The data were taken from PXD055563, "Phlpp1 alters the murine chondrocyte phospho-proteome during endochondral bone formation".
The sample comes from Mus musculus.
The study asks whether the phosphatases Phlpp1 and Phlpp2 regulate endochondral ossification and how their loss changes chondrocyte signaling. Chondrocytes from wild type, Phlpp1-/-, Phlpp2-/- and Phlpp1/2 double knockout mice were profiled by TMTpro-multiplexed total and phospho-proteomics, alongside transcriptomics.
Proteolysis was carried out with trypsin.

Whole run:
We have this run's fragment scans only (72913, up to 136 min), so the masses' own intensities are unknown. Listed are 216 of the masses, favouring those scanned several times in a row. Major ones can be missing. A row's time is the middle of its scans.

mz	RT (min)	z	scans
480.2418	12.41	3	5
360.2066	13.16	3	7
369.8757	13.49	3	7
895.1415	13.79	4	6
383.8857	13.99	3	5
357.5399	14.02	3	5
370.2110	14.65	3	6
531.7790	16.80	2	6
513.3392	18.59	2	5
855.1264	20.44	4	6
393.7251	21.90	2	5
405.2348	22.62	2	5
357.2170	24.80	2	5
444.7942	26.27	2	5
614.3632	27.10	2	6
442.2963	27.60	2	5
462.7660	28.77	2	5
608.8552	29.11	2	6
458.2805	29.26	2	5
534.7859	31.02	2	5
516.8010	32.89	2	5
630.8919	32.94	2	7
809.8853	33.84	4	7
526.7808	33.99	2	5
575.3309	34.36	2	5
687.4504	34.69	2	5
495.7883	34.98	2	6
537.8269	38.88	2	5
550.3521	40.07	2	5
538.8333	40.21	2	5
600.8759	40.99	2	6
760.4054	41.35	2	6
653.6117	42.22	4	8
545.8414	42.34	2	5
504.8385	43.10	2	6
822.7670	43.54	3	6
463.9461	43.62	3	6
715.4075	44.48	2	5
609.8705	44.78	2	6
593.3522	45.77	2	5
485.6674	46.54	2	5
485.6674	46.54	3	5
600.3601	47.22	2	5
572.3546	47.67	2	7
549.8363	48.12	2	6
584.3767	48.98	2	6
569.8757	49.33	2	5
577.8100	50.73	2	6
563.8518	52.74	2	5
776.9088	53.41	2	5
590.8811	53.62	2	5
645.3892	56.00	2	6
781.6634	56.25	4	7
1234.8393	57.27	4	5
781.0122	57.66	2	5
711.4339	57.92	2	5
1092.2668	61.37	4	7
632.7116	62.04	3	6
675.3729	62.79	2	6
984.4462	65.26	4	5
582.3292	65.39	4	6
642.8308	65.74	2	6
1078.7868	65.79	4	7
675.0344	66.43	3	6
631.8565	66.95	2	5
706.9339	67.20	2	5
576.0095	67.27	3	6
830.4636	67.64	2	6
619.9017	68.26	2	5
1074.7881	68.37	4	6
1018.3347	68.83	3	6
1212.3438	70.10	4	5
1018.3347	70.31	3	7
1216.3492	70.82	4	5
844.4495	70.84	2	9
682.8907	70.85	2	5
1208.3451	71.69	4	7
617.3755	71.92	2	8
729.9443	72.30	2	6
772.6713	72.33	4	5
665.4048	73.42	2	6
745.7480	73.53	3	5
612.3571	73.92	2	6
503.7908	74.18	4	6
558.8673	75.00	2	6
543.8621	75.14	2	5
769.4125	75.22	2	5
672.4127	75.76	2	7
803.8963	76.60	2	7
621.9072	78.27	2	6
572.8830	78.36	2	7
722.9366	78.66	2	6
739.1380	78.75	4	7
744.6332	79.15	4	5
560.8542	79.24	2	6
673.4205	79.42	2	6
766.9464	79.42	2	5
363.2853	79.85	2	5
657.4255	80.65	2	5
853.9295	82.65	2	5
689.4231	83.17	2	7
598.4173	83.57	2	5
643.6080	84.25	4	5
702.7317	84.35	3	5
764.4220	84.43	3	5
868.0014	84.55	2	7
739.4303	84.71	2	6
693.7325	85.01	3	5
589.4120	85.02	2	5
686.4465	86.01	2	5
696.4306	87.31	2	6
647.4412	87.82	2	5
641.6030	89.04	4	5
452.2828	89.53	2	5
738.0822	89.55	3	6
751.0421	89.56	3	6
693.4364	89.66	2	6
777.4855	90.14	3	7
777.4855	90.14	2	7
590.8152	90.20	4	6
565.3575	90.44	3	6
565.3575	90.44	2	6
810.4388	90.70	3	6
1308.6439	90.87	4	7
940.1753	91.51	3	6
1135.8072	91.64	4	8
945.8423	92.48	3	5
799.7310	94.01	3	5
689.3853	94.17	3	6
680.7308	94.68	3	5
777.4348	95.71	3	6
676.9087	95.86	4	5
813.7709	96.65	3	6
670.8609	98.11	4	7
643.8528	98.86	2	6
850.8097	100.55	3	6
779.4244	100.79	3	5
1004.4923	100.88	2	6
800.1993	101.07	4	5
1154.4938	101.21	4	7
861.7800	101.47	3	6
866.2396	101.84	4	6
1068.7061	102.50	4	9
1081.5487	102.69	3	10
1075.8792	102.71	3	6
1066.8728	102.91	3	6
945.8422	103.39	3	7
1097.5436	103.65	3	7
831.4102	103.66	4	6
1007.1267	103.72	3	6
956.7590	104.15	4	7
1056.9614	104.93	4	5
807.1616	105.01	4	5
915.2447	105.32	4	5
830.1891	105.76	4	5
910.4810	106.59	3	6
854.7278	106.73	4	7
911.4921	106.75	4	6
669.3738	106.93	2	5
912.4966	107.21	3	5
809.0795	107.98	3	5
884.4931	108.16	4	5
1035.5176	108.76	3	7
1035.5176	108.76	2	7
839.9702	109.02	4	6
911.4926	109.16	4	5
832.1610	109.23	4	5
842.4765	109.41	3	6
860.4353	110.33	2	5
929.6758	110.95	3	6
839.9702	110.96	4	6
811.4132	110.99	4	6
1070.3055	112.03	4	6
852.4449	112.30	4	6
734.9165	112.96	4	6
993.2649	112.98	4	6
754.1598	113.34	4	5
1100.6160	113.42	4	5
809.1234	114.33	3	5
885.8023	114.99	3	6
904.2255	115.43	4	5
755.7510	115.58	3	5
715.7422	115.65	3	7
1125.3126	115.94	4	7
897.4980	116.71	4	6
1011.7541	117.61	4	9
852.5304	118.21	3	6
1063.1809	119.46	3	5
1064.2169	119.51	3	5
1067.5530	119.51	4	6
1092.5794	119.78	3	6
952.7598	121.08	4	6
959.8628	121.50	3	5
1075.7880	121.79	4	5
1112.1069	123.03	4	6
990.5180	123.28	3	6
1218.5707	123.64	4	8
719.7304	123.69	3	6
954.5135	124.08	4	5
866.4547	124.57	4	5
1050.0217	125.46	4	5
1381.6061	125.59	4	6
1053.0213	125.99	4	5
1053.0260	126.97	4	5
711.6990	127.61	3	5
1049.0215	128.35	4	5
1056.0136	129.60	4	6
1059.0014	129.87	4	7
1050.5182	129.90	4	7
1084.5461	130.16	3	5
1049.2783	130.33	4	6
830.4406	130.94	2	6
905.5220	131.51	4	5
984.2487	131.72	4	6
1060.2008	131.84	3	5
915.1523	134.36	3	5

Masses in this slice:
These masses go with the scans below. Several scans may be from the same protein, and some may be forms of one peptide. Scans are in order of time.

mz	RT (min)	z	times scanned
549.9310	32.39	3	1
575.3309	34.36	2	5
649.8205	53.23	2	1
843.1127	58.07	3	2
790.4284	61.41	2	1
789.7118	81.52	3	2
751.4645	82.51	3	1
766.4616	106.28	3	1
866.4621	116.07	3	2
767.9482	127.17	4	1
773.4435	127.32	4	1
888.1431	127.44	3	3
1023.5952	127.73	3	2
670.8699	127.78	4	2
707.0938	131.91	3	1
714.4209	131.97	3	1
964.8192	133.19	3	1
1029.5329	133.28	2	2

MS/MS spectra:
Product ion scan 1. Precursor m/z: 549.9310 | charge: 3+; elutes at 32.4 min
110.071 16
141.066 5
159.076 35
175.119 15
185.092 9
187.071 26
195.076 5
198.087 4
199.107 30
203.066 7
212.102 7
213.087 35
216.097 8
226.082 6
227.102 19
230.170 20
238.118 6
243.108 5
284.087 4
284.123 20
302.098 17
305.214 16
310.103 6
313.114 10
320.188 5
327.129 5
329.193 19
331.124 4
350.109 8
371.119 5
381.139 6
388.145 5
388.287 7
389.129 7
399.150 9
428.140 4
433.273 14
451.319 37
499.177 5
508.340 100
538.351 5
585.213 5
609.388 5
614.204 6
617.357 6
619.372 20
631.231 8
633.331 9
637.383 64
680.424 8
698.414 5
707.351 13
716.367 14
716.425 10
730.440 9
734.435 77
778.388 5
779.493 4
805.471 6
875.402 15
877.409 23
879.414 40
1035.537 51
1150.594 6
Suggested sequence: DADSQNPDAPEGK(tmtpro)
ID confidence: 99%
Matched peaks: 508.340 y2, 734.435 y4, 637.383 y3, 451.319 y1, 159.076 a2, 213.087 int. PD, 199.107 int. PE-28, 187.071 b2, 284.123 int. PDA, 619.372 y3-18, 227.102 int. PE, 302.098 b3, 305.214 cleaved tag, 313.114 int. DSQ-18, 716.425 y4-18, 185.092 int. PD-28, 216.097 int. SQ, 631.231 b6, 389.129 b4, 203.066 int. DS, 212.102 int. NP, 805.471 y5, 614.204 b6-17, 371.119 b4-18, 327.129 int. NPD, 499.177 b5-18, 243.108 int. QN, 284.087 b3-18, 331.124 int. DSQ, 198.087 int. SQ-18

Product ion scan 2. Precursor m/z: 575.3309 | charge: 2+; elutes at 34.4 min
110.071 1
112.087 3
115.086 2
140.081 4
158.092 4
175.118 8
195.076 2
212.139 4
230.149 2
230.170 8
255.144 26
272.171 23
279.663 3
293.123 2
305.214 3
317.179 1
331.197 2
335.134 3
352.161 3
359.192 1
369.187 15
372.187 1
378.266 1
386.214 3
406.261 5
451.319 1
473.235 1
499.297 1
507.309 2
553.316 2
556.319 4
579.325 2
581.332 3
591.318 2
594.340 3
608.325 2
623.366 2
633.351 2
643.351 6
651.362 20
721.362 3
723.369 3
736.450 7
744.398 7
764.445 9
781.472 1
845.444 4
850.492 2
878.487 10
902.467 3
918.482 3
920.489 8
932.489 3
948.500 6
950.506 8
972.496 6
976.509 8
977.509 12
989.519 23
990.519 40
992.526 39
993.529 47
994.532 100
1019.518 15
Suggested sequence: not identified

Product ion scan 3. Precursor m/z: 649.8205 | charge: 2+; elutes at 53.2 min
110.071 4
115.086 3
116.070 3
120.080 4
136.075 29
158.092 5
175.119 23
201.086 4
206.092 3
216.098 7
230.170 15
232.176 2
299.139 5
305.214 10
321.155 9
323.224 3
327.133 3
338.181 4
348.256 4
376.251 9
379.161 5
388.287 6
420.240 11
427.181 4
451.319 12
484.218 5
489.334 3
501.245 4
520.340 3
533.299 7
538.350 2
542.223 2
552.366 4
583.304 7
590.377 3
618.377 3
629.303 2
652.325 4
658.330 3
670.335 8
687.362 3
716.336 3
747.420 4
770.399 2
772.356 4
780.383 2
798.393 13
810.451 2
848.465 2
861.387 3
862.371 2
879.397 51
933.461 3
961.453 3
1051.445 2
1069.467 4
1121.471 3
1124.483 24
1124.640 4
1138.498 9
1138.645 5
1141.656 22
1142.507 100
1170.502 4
Suggested sequence: (tmtpro)-DYSQYYR
ID confidence: 99%
Matched peaks: 879.397 y6, 136.075 imm. Y, 175.119 y1, 798.393 b4, 420.240 b1, 305.214 cleaved tag, 321.155 y2-17, 670.335 b3, 583.304 b2, 158.092 y1-17, 484.218 y3-17, 379.161 int. YSQ, 338.181 y2, 652.325 b3-18, 501.245 y3, 933.461 a5, 716.336 y5, 961.453 b5, 861.387 y6-18, 629.303 y4, 780.383 b4-18, 542.223 int. YSQY, 770.399 a4, 862.371 y6-17

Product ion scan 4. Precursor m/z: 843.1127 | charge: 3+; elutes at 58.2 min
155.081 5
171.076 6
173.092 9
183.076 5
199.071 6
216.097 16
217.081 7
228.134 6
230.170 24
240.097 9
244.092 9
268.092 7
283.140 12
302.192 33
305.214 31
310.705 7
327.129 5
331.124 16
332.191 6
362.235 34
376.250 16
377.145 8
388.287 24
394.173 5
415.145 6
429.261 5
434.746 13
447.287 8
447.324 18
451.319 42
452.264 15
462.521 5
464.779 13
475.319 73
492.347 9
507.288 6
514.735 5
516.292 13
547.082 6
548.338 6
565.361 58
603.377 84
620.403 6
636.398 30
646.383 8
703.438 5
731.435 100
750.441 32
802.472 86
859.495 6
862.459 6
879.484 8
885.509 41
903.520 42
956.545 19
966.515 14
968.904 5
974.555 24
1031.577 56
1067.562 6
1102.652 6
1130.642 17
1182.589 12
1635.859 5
Suggested sequence: (tmtpro)-GIQQATAGVSQDTSENANK(tmtpro)
ID confidence: 99%
Matched peaks: 731.435 b4, 802.472 b5, 603.377 b3, 475.319 b2, 565.361 y2, 1031.577 b8, 451.319 y1, 903.520 b6, 885.509 b6-18, 362.235 b1, 750.441 y4, 305.214 cleaved tag, 636.398 y3, 974.555 b7, 956.545 b7-18, 447.324 a2, 1130.642 b9, 216.097 int. SQ, 331.124 int. SQD, 966.515 y6, 1182.589 y8, 173.092 int. AT, 244.092 int. QD, 879.484 y5, 217.081 int. DT, 199.071 int. DT-18, 1102.652 a9, 228.134 int. AGV, 548.338 y2-17, 862.459 y5-17, 1067.562 y7, 703.438 a4, 155.081 int. AT-18

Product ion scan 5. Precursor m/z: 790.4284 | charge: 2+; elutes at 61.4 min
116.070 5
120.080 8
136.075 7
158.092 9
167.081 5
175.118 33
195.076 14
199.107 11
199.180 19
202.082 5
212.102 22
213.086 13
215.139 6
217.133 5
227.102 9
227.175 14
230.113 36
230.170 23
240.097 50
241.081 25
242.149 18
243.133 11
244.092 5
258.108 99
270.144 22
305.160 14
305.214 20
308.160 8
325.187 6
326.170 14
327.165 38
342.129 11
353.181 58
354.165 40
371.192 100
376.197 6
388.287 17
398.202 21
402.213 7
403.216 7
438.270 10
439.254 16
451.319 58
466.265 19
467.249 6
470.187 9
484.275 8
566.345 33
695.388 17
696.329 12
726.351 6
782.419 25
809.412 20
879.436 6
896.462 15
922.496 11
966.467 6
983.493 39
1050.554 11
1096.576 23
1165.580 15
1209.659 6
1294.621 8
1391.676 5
Suggested sequence: QELILSNSEDK(tmtpro)
ID confidence: 99%
Matched peaks: 371.192 b3, 258.108 b2, 451.319 y1, 353.181 b3-18, 240.097 b2-18, 354.165 b3-17, 983.493 y6, 230.113 a2, 566.345 y2, 782.419 y4, 241.081 b2-17, 1096.576 y7, 305.214 cleaved tag, 199.180 int. LI-28, 466.265 b4-18, 695.388 y3, 896.462 y5, 227.175 int. LI, 243.133 int. EL, 484.275 b4, 879.436 y5-17, 966.467 y6-17, 467.249 b4-17, 215.139 int. EL-28, 1209.659 y8, 202.082 int. SN

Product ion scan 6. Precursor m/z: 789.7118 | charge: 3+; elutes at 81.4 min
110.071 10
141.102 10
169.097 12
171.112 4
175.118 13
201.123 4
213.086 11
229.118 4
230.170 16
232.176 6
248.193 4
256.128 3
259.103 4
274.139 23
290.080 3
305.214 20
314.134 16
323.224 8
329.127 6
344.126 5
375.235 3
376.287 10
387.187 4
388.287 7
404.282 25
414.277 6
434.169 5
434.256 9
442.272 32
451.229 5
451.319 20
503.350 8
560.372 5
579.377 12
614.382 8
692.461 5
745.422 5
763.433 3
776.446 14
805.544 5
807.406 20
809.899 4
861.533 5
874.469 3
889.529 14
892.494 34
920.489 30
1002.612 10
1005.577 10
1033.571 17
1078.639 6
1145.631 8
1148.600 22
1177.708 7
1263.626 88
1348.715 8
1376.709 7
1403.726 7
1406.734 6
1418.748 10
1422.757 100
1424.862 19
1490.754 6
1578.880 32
Suggested sequence: (tmtpro)-HP(ox)HDIIDDINSGAVEC(cam)PAS
ID confidence: 35%
Lower-ranked matches: (tmtpro)-HPH(ox)DIIDDINSGAVEC(cam)PAS, 35%
Matched peaks for the first candidate: 1263.626 b8, 892.494 a5, 442.272 b1, 920.489 b5, 274.139 y3, 1148.600 b7, 807.406 b4, 305.214 cleaved tag, 1033.571 b6, 110.071 imm. H, 1005.577 a6, 1348.715 a9, 1376.709 b9, 329.127 int. C(cam)PA, 1490.754 b10, 414.277 a1, 434.169 y4, 259.103 int. NSG, 256.128 y3-18

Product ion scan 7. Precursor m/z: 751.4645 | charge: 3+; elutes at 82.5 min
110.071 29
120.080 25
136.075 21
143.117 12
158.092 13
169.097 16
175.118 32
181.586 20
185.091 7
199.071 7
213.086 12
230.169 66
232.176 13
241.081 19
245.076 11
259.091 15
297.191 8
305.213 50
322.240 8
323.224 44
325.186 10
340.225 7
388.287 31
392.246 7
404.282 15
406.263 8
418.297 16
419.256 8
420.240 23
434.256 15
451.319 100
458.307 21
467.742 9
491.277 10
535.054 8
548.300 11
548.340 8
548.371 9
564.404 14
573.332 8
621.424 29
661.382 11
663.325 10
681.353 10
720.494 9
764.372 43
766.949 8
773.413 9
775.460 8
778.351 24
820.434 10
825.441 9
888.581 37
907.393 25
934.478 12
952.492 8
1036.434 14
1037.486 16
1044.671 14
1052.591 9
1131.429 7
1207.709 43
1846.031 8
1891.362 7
Suggested sequence: (tmtpro)-DAGLK(tmtpro)N(deam)GVPAVGLK(tmtpro)
ID confidence: 90%
Matched peaks: 451.319 y1, 305.213 cleaved tag, 888.581 y6, 621.424 y3, 420.240 b1, 1044.671 y8, 564.404 y2, 661.382 b4, 548.300 b3, 491.277 b2, 325.186 int. GVPA, 720.494 y4, 766.949 b10(2+), 392.246 a1

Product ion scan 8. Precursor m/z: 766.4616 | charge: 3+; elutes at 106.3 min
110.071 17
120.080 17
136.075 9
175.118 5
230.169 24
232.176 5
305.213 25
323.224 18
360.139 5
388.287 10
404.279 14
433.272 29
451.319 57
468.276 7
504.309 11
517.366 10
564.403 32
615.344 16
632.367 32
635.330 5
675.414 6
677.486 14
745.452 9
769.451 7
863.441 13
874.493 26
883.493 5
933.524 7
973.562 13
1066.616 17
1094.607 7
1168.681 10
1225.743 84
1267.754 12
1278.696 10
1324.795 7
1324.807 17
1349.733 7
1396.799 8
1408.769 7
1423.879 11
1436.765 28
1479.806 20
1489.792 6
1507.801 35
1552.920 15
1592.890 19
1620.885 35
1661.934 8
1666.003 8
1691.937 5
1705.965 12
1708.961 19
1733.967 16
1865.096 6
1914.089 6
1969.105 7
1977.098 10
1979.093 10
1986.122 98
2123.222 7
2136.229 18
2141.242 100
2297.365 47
Suggested sequence: unassigned

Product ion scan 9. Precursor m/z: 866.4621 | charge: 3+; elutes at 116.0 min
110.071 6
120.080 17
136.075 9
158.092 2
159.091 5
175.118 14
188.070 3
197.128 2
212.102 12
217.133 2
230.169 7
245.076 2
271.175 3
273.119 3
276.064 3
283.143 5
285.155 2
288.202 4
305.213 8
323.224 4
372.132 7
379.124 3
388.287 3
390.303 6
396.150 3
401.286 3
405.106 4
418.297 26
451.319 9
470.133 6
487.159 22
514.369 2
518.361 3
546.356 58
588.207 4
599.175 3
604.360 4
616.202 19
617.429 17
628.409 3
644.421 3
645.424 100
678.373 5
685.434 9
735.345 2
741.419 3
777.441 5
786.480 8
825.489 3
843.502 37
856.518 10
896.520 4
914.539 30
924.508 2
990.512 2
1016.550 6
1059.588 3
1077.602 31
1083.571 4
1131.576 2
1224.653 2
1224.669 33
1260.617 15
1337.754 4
Suggested sequence: (tmtpro)-IQVPNC(cam)DEIFYAGTGNLLLR
ID confidence: 99%
Matched peaks: 645.424 b3, 546.356 b2, 843.502 y8, 1224.669 y11, 1077.602 y10, 914.539 y9, 418.297 b1, 487.159 int. PNC(cam)D, 616.202 int. PNC(cam)DE, 120.080 imm. F, 617.429 a3, 1260.617 b8, 175.118 y1, 212.102 int. PN, 856.518 b5, 136.075 imm. Y, 685.434 y6, 305.213 cleaved tag, 786.480 y7, 372.132 int. PNC(cam), 1016.550 b6, 390.303 a1, 1337.754 y12, 288.202 y2, 405.106 int. C(cam)DE, 825.489 y8-18, 1059.588 y10-18, 518.361 a2, 276.064 int. C(cam)D, 273.119 int. TGN, 401.286 y3, 271.175 y2-17, 628.409 y5, 245.076 int. DE, 514.369 y4, 1131.576 b7, 158.092 y1-17, 285.155 int. GNL, 197.128 int. VP

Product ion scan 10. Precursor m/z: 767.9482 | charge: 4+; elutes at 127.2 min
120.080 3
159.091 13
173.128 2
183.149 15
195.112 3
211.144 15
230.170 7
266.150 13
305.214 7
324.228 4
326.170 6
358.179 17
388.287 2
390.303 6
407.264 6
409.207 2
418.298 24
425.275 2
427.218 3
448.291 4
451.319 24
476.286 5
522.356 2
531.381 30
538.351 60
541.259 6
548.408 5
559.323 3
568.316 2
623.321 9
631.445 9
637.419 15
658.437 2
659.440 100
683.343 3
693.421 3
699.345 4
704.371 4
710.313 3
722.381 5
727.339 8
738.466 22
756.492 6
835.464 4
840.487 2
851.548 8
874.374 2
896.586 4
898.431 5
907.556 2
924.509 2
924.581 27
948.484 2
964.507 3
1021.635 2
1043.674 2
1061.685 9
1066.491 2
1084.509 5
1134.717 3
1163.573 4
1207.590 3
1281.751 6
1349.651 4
Suggested sequence: (tmtpro)-LLQPPAPIM(ox)PLDTNWPLLTVSK(tmtpro)
ID confidence: 99%
Matched peaks: 659.440 b3, 538.351 y2, 531.381 b2, 924.581 b6, 418.298 b1, 451.319 y1, 738.466 y4, 358.179 int. PIM(ox), 183.149 int. PI-28, 211.144 int. PI, 637.419 y3, 159.091 imm. W, 266.150 int. PPA, 623.321 int. PPAPIM(ox), 1061.685 y7, 631.445 a3, 851.548 y5, 727.339 int. PLDTNW, 305.214 cleaved tag, 756.492 b4, 1281.751 b9, 390.303 a1, 541.259 int. PLDTN, 326.170 int. PLD, 476.286 int. PPAPI, 324.228 int. PLL, 896.586 a6, 683.343 int. PIM(ox)PLD, 1134.717 b8, 195.112 int. PP, 427.218 int. PLDT, 1043.674 y7-18, 425.275 int. PLLT, 907.556 b6-17, 1021.635 b7, 568.316 int. PIM(ox)PL

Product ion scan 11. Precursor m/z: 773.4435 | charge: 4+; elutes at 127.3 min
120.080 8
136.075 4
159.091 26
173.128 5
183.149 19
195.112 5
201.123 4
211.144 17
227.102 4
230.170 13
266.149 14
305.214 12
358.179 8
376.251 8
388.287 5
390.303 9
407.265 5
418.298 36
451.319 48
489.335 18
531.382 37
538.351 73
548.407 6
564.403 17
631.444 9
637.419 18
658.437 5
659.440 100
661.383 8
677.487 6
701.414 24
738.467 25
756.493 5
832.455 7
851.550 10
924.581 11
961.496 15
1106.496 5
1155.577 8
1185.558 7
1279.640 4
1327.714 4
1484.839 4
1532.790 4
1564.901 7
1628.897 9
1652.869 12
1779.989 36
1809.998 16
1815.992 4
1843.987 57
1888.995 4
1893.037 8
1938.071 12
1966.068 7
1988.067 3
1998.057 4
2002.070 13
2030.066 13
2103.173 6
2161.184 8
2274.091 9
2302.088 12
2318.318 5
Against scan 10, this peptide measures about 21.98 Da heavier. Recurring here: scan 10's b3, b4, b6, y1, y2, y3, y4 and y5.
Suggested sequence: (tmtpro)-LLQPPAPIM(ox)PLDTNWPLLTVSK(tmtpro) + a sodium ion in place of a proton (+21.982 Da) (site open)
ID confidence: 55%
Lower-ranked matches: (tmtpro)-LLQPPAP(ox)IMPLDTNWPLLTVSK(tmtpro) with a sodium ion in place of a proton (+21.982 Da) (unlocalised), 20%; (tmtpro)-LLQPPAPIMP(ox)LDTNWPLLTVSK(tmtpro) plus a sodium ion in place of a proton (+21.982 Da), site not determined, 10%
Matched peaks for the first candidate: 659.440 b3, 538.351 y2, 1843.987 b14, 451.319 y1, 531.382 b2, 1779.989 b14-64, 418.298 b1, 159.091 imm. W, 738.467 y4, 183.149 int. PI-28, 637.419 y3, 211.144 int. PI, 1809.998 y13, 266.149 int. PPA, 2002.070 a15, 2030.066 b15, 305.214 cleaved tag, 924.581 b6, 851.550 y5, 1628.897 b12, 631.444 a3, 390.303 a1, 358.179 int. PIM(ox), 1893.037 y14-64, 1564.901 b12-64, 1966.068 b15-64, 2103.173 y16-64, 756.493 b4, 195.112 int. PP, 173.128 int. TV-28, 1815.992 a14, 201.123 int. TV

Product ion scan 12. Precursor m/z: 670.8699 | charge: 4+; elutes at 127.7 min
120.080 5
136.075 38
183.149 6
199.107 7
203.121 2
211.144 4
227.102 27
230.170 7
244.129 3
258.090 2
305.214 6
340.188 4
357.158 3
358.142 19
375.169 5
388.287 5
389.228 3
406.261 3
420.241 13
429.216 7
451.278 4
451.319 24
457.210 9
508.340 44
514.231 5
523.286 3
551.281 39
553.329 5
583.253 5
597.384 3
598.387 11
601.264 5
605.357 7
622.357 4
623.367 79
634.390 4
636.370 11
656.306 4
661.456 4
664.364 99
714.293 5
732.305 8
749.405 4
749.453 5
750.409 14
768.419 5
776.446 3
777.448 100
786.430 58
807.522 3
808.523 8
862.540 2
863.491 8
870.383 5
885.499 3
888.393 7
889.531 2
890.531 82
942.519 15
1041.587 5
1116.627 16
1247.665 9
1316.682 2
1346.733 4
Suggested sequence: (tmtpro)-DMIILPEMVGSM(ox)VGVYN(deam)GK(tmtpro) with an M+2 precursor
ID confidence: 90%
Matched peaks: 777.448 b4, 664.364 b3, 890.531 b5, 623.367 y3, 786.430 y4, 508.340 y2, 551.281 b2, 136.075 imm. Y, 227.102 int. PE, 451.319 y1, 358.142 int. PEM, 1116.627 b7, 942.519 y6, 420.241 b1, 636.370 a3, 1247.665 b8, 457.210 int. PEMV, 605.357 y3-18, 199.107 int. PE-28, 183.149 int. LP-28, 305.214 cleaved tag, 601.264 int. PEMVGS, 1041.587 y7, 768.419 y4-18, 514.231 int. PEMVG, 375.169 int. MVGS, 749.453 a4, 1346.733 b9, 340.188 int. LPE, 211.144 int. LP, 244.129 int. VGS, 523.286 a2, 885.499 y5, 862.540 a5

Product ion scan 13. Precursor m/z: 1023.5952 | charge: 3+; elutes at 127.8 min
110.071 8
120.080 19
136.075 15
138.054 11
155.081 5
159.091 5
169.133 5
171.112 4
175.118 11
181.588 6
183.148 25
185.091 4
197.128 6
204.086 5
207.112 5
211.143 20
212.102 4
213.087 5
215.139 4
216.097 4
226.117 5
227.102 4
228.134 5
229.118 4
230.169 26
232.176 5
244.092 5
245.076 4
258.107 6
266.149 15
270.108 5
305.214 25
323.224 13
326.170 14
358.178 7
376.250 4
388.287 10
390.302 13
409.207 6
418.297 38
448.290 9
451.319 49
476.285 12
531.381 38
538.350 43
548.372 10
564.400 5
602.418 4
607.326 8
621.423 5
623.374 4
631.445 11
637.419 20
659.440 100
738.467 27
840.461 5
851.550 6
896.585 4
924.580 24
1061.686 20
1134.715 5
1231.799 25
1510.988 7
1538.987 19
Same neutral mass as scan 10, in a different charge state. Shared peaks include that scan's b6, b8, y1, y2, y3, y4, y5 and y7.
Suggested sequence: (tmtpro)-LLQPPAPIM(ox)PLDTNWPLLTVSK(tmtpro)
ID confidence: 99%
Matched peaks: 659.440 b3, 451.319 y1, 538.350 y2, 418.297 b1, 531.381 b2, 738.467 y4, 305.214 cleaved tag, 183.148 int. PI-28, 924.580 b6, 637.419 y3, 1061.686 y7, 211.143 int. PI, 266.149 int. PPA, 326.170 int. PLD, 390.302 a1, 476.285 int. PPAPI, 631.445 a3, 358.178 int. PIM(ox), 197.128 int. LT-18, 851.550 y5, 226.117 int. QP, 1134.715 b8, 159.091 imm. W, 229.118 int. LD, 215.139 int. LT, 216.097 int. TN, 896.585 a6

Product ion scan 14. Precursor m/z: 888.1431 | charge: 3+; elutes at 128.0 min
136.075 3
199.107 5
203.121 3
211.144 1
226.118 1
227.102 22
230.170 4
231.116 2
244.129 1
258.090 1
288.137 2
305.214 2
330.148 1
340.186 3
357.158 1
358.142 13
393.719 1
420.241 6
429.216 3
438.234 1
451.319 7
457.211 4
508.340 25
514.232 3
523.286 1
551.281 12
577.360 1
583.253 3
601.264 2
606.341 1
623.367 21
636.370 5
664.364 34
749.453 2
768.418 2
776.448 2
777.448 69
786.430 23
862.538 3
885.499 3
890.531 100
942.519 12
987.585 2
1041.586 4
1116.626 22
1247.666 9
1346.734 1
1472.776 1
Suggested sequence: (tmtpro)-DMIILPEMVGSMVGVYN(deam)GK(tmtpro)
ID confidence: 99%
Matched peaks: 890.531 b5, 777.448 b4, 664.364 b3, 508.340 y2, 786.430 y4, 1116.626 b7, 227.102 int. PE, 623.367 y3, 358.142 int. PEM, 551.281 b2, 942.519 y6, 1247.666 b8, 451.319 y1, 420.241 b1, 636.370 a3, 199.107 int. PE-28, 457.211 int. PEMV, 1041.586 y7, 136.075 imm. Y, 885.499 y5, 340.186 int. LPE, 862.538 a5, 203.121 int. MV-28, 514.232 int. PEMVG, 749.453 a4, 305.214 cleaved tag, 987.585 b6, 231.116 int. MV, 288.137 int. MVG, 768.418 y4-18, 601.264 int. PEMVGS, 1346.734 b9, 244.129 int. VGS, 393.719 y4(2+), 523.286 a2, 211.144 int. LP, 1472.776 b11-18, 226.118 int. VGS-18, 606.341 y3-17

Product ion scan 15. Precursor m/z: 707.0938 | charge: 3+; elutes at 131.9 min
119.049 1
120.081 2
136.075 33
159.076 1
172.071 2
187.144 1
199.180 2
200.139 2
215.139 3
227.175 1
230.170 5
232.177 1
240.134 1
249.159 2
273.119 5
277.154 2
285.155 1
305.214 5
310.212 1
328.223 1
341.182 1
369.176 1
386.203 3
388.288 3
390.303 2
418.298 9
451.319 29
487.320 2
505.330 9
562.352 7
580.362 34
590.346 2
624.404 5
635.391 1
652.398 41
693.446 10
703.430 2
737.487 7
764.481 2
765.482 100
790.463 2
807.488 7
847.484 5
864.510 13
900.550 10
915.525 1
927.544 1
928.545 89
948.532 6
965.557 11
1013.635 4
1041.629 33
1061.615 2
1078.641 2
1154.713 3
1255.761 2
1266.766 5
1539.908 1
Suggested sequence: (tmtpro)-LSFLYLITGNLEK(tmtpro)
ID confidence: 99%
Matched peaks: 765.482 b4, 928.545 b5, 652.398 b3, 580.362 y2, 136.075 imm. Y, 1041.629 b6, 451.319 y1, 864.510 y5, 965.557 y6, 900.550 a5, 693.446 y3, 418.298 b1, 505.330 b2, 737.487 a4, 562.352 y2-18, 807.488 y4, 948.532 y6-17, 305.214 cleaved tag, 847.484 y5-17, 624.404 a3, 273.119 int. TGN, 1013.635 a6, 1154.713 b7, 215.139 int. IT, 386.203 int. ITGN, 1078.641 y7, 487.320 b2-18, 249.159 int. LY-28, 277.154 int. LY, 390.303 a1, 199.180 int. LI-28, 1255.761 b8, 120.081 imm. F, 790.463 y4-17, 1061.615 y7-17, 172.071 int. GN, 159.076 int. TG, 285.155 int. GNL, 328.223 int. LIT, 310.212 int. LIT-18, 1539.908 b11, 187.144 int. IT-28, 227.175 int. LI

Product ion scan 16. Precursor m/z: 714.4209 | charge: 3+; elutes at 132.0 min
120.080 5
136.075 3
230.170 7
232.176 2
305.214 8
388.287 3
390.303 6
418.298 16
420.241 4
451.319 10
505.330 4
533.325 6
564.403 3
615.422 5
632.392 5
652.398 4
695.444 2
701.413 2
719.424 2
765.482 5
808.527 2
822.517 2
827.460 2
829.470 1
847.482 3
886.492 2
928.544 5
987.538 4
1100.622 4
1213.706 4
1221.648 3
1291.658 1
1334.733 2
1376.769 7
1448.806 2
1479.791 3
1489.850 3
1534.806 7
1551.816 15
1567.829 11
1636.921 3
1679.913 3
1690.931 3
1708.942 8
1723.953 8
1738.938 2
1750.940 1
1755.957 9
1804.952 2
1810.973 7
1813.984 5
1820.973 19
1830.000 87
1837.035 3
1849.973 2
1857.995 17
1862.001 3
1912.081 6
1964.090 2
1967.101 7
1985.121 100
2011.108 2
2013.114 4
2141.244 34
Compared with scan 15, the neutral mass is about 21.98 Da heavier. Shared peaks include scan 15's b1, b2, b3, b4, b5 and y1. Moved by the same mass: scan 15's y4 to 829.470, y5 to 886.492, y6 to 987.538, y7 to 1100.622.
Suggested sequence: (tmtpro)-LSFLYLITGNLEK(tmtpro) and a sodium ion in place of a proton (+21.982 Da), position not fixed by the fragments
ID confidence: 90%
Matched peaks: 2141.244 prec, 418.298 b1, 451.319 y1, 1723.953 y12, 305.214 cleaved tag, 1376.769 y9, 390.303 a1, 765.482 b4, 120.080 imm. F, 928.544 b5, 1100.622 y7, 987.538 y6, 652.398 b3, 505.330 b2, 1213.706 y8, 1690.931 b12, 1636.921 y11, 1489.850 y10, 136.075 imm. Y, 886.492 y5, 829.470 y4

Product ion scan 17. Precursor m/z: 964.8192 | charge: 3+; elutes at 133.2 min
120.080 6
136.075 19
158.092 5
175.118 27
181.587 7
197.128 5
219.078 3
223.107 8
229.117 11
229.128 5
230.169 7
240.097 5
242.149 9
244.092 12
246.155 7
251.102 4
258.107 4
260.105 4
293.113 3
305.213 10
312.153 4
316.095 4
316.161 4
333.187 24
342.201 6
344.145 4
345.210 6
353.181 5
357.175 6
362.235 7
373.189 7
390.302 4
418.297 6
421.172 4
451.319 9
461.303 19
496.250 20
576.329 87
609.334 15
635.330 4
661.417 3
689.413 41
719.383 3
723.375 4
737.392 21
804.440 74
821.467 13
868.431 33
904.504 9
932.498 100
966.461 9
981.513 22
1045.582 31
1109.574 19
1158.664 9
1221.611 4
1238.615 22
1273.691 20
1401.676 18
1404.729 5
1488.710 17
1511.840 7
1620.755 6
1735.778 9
Suggested sequence: (tmtpro)-GVDLDQLLDMSYEQLMQLYSAR
ID confidence: 99%
Matched peaks: 932.498 b6, 576.329 b3, 804.440 b5, 689.413 b4, 868.431 y7, 1045.582 b7, 175.118 y1, 333.187 y3, 981.513 y8, 1238.615 y10, 737.392 y6, 1273.691 b9, 496.250 y4, 461.303 b2, 136.075 imm. Y, 1109.574 y9, 1401.676 y11, 1488.710 y12, 609.334 y5, 244.092 int. DQ, 229.117 int. DL, 305.213 cleaved tag, 1158.664 b8, 904.504 a6, 242.149 int. QL, 223.107 int. SY-28, 373.189 int. QLM, 246.155 y2, 362.235 b1, 357.175 int. LDQ, 342.201 int. LLD, 158.092 y1-17, 240.097 int. EQ-18, 229.128 y2-17, 1404.729 b10, 421.172 int. YEQ, 316.161 y3-17, 344.145 int. DLD, 260.105 int. MQ, 251.102 int. SY, 258.107 int. EQ, 293.113 int. YE, 219.078 int. MS, 661.417 a4, 719.383 y6-18

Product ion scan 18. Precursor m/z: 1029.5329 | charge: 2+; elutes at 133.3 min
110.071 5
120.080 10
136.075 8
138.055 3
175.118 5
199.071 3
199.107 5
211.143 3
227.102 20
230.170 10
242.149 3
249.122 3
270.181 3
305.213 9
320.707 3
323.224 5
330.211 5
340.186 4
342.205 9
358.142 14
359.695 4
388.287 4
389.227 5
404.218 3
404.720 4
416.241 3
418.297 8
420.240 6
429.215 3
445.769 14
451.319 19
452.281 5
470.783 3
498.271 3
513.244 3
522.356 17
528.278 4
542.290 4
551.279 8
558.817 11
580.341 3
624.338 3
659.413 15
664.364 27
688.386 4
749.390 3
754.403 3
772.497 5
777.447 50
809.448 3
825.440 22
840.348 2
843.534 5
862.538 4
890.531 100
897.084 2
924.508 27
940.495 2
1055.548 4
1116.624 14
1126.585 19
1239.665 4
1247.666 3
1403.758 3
Against scan 14, this peptide measures about 604.36 Da lighter. Recurring here: that scan's b1, b2, b3, b4, b5, b7 and b8.
Suggested sequence: (tmtpro)-DMIILPEMVGSMVGVY
ID confidence: 99%
Matched peaks: 890.531 b5, 777.447 b4, 664.364 b3, 1116.624 b7, 358.142 int. PEM, 305.213 cleaved tag, 136.075 imm. Y, 551.279 b2, 420.240 b1, 862.538 a5, 340.186 int. LPE, 1247.666 b8, 1403.758 b10

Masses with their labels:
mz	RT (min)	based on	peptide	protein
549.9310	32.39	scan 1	DADSQNPDAPEGK(tmtpro)	Copa
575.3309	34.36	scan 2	unlabelled	-
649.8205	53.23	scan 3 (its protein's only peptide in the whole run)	(tmtpro)-DYSQYYR	KRT17 of Homo sapiens (or a close relative), a contaminant (rests on one peptide)
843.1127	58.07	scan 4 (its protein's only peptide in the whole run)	(tmtpro)-GIQQATAGVSQDTSENANK(tmtpro)	Nr3c1 (rests on one peptide)
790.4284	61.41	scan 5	QELILSNSEDK(tmtpro)	Copa
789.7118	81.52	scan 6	(tmtpro)-HP(ox)HDIIDDINSGAVEC(cam)PAS (only a guess)	Rpl12, if the peptide is right
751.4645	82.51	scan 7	(tmtpro)-DAGLK(tmtpro)N(deam)GVPAVGLK(tmtpro)	Copa
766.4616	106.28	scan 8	unlabelled	-
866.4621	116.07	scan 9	(tmtpro)-IQVPNC(cam)DEIFYAGTGNLLLR	Copa
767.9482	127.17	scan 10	(tmtpro)-LLQPPAPIM(ox)PLDTNWPLLTVSK(tmtpro)	Copa
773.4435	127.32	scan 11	(tmtpro)-LLQPPAPIM(ox)PLDTNWPLLTVSK(tmtpro) with a sodium ion in place of a proton (+21.982 Da) (unlocalised) (site uncertain)	Copa
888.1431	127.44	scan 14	(tmtpro)-DMIILPEMVGSMVGVYN(deam)GK(tmtpro)	Rps15
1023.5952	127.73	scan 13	(tmtpro)-LLQPPAPIM(ox)PLDTNWPLLTVSK(tmtpro)	Copa
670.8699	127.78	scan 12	(tmtpro)-DMIILPEMVGSM(ox)VGVYN(deam)GK(tmtpro) with an M+2 precursor	Rps15
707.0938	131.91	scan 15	(tmtpro)-LSFLYLITGNLEK(tmtpro)	Copa
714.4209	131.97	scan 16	(tmtpro)-LSFLYLITGNLEK(tmtpro) with a sodium ion in place of a proton (+21.982 Da) (unlocalised)	Copa
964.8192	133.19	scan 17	(tmtpro)-GVDLDQLLDMSYEQLMQLYSAR	Rps15
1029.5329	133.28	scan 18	(tmtpro)-DMIILPEMVGSMVGVY	Rps15

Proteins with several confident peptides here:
- Scans 1, 5, 7, 9, 10, 11, 13, 15 and 16: 6 peptides of Coatomer subunit alpha (Copa, Q8CIE6). These scans cover residues 261-271, 399-411, 448-467, 703-715, 794-815 and 989-1002 of its 1224 residues.
- Scans 12, 14, 17 and 18: 3 peptides of Small ribosomal subunit protein uS19 (Rps15, P62843). These scans cover residues 19-40 and 82-100 of its 145 residues.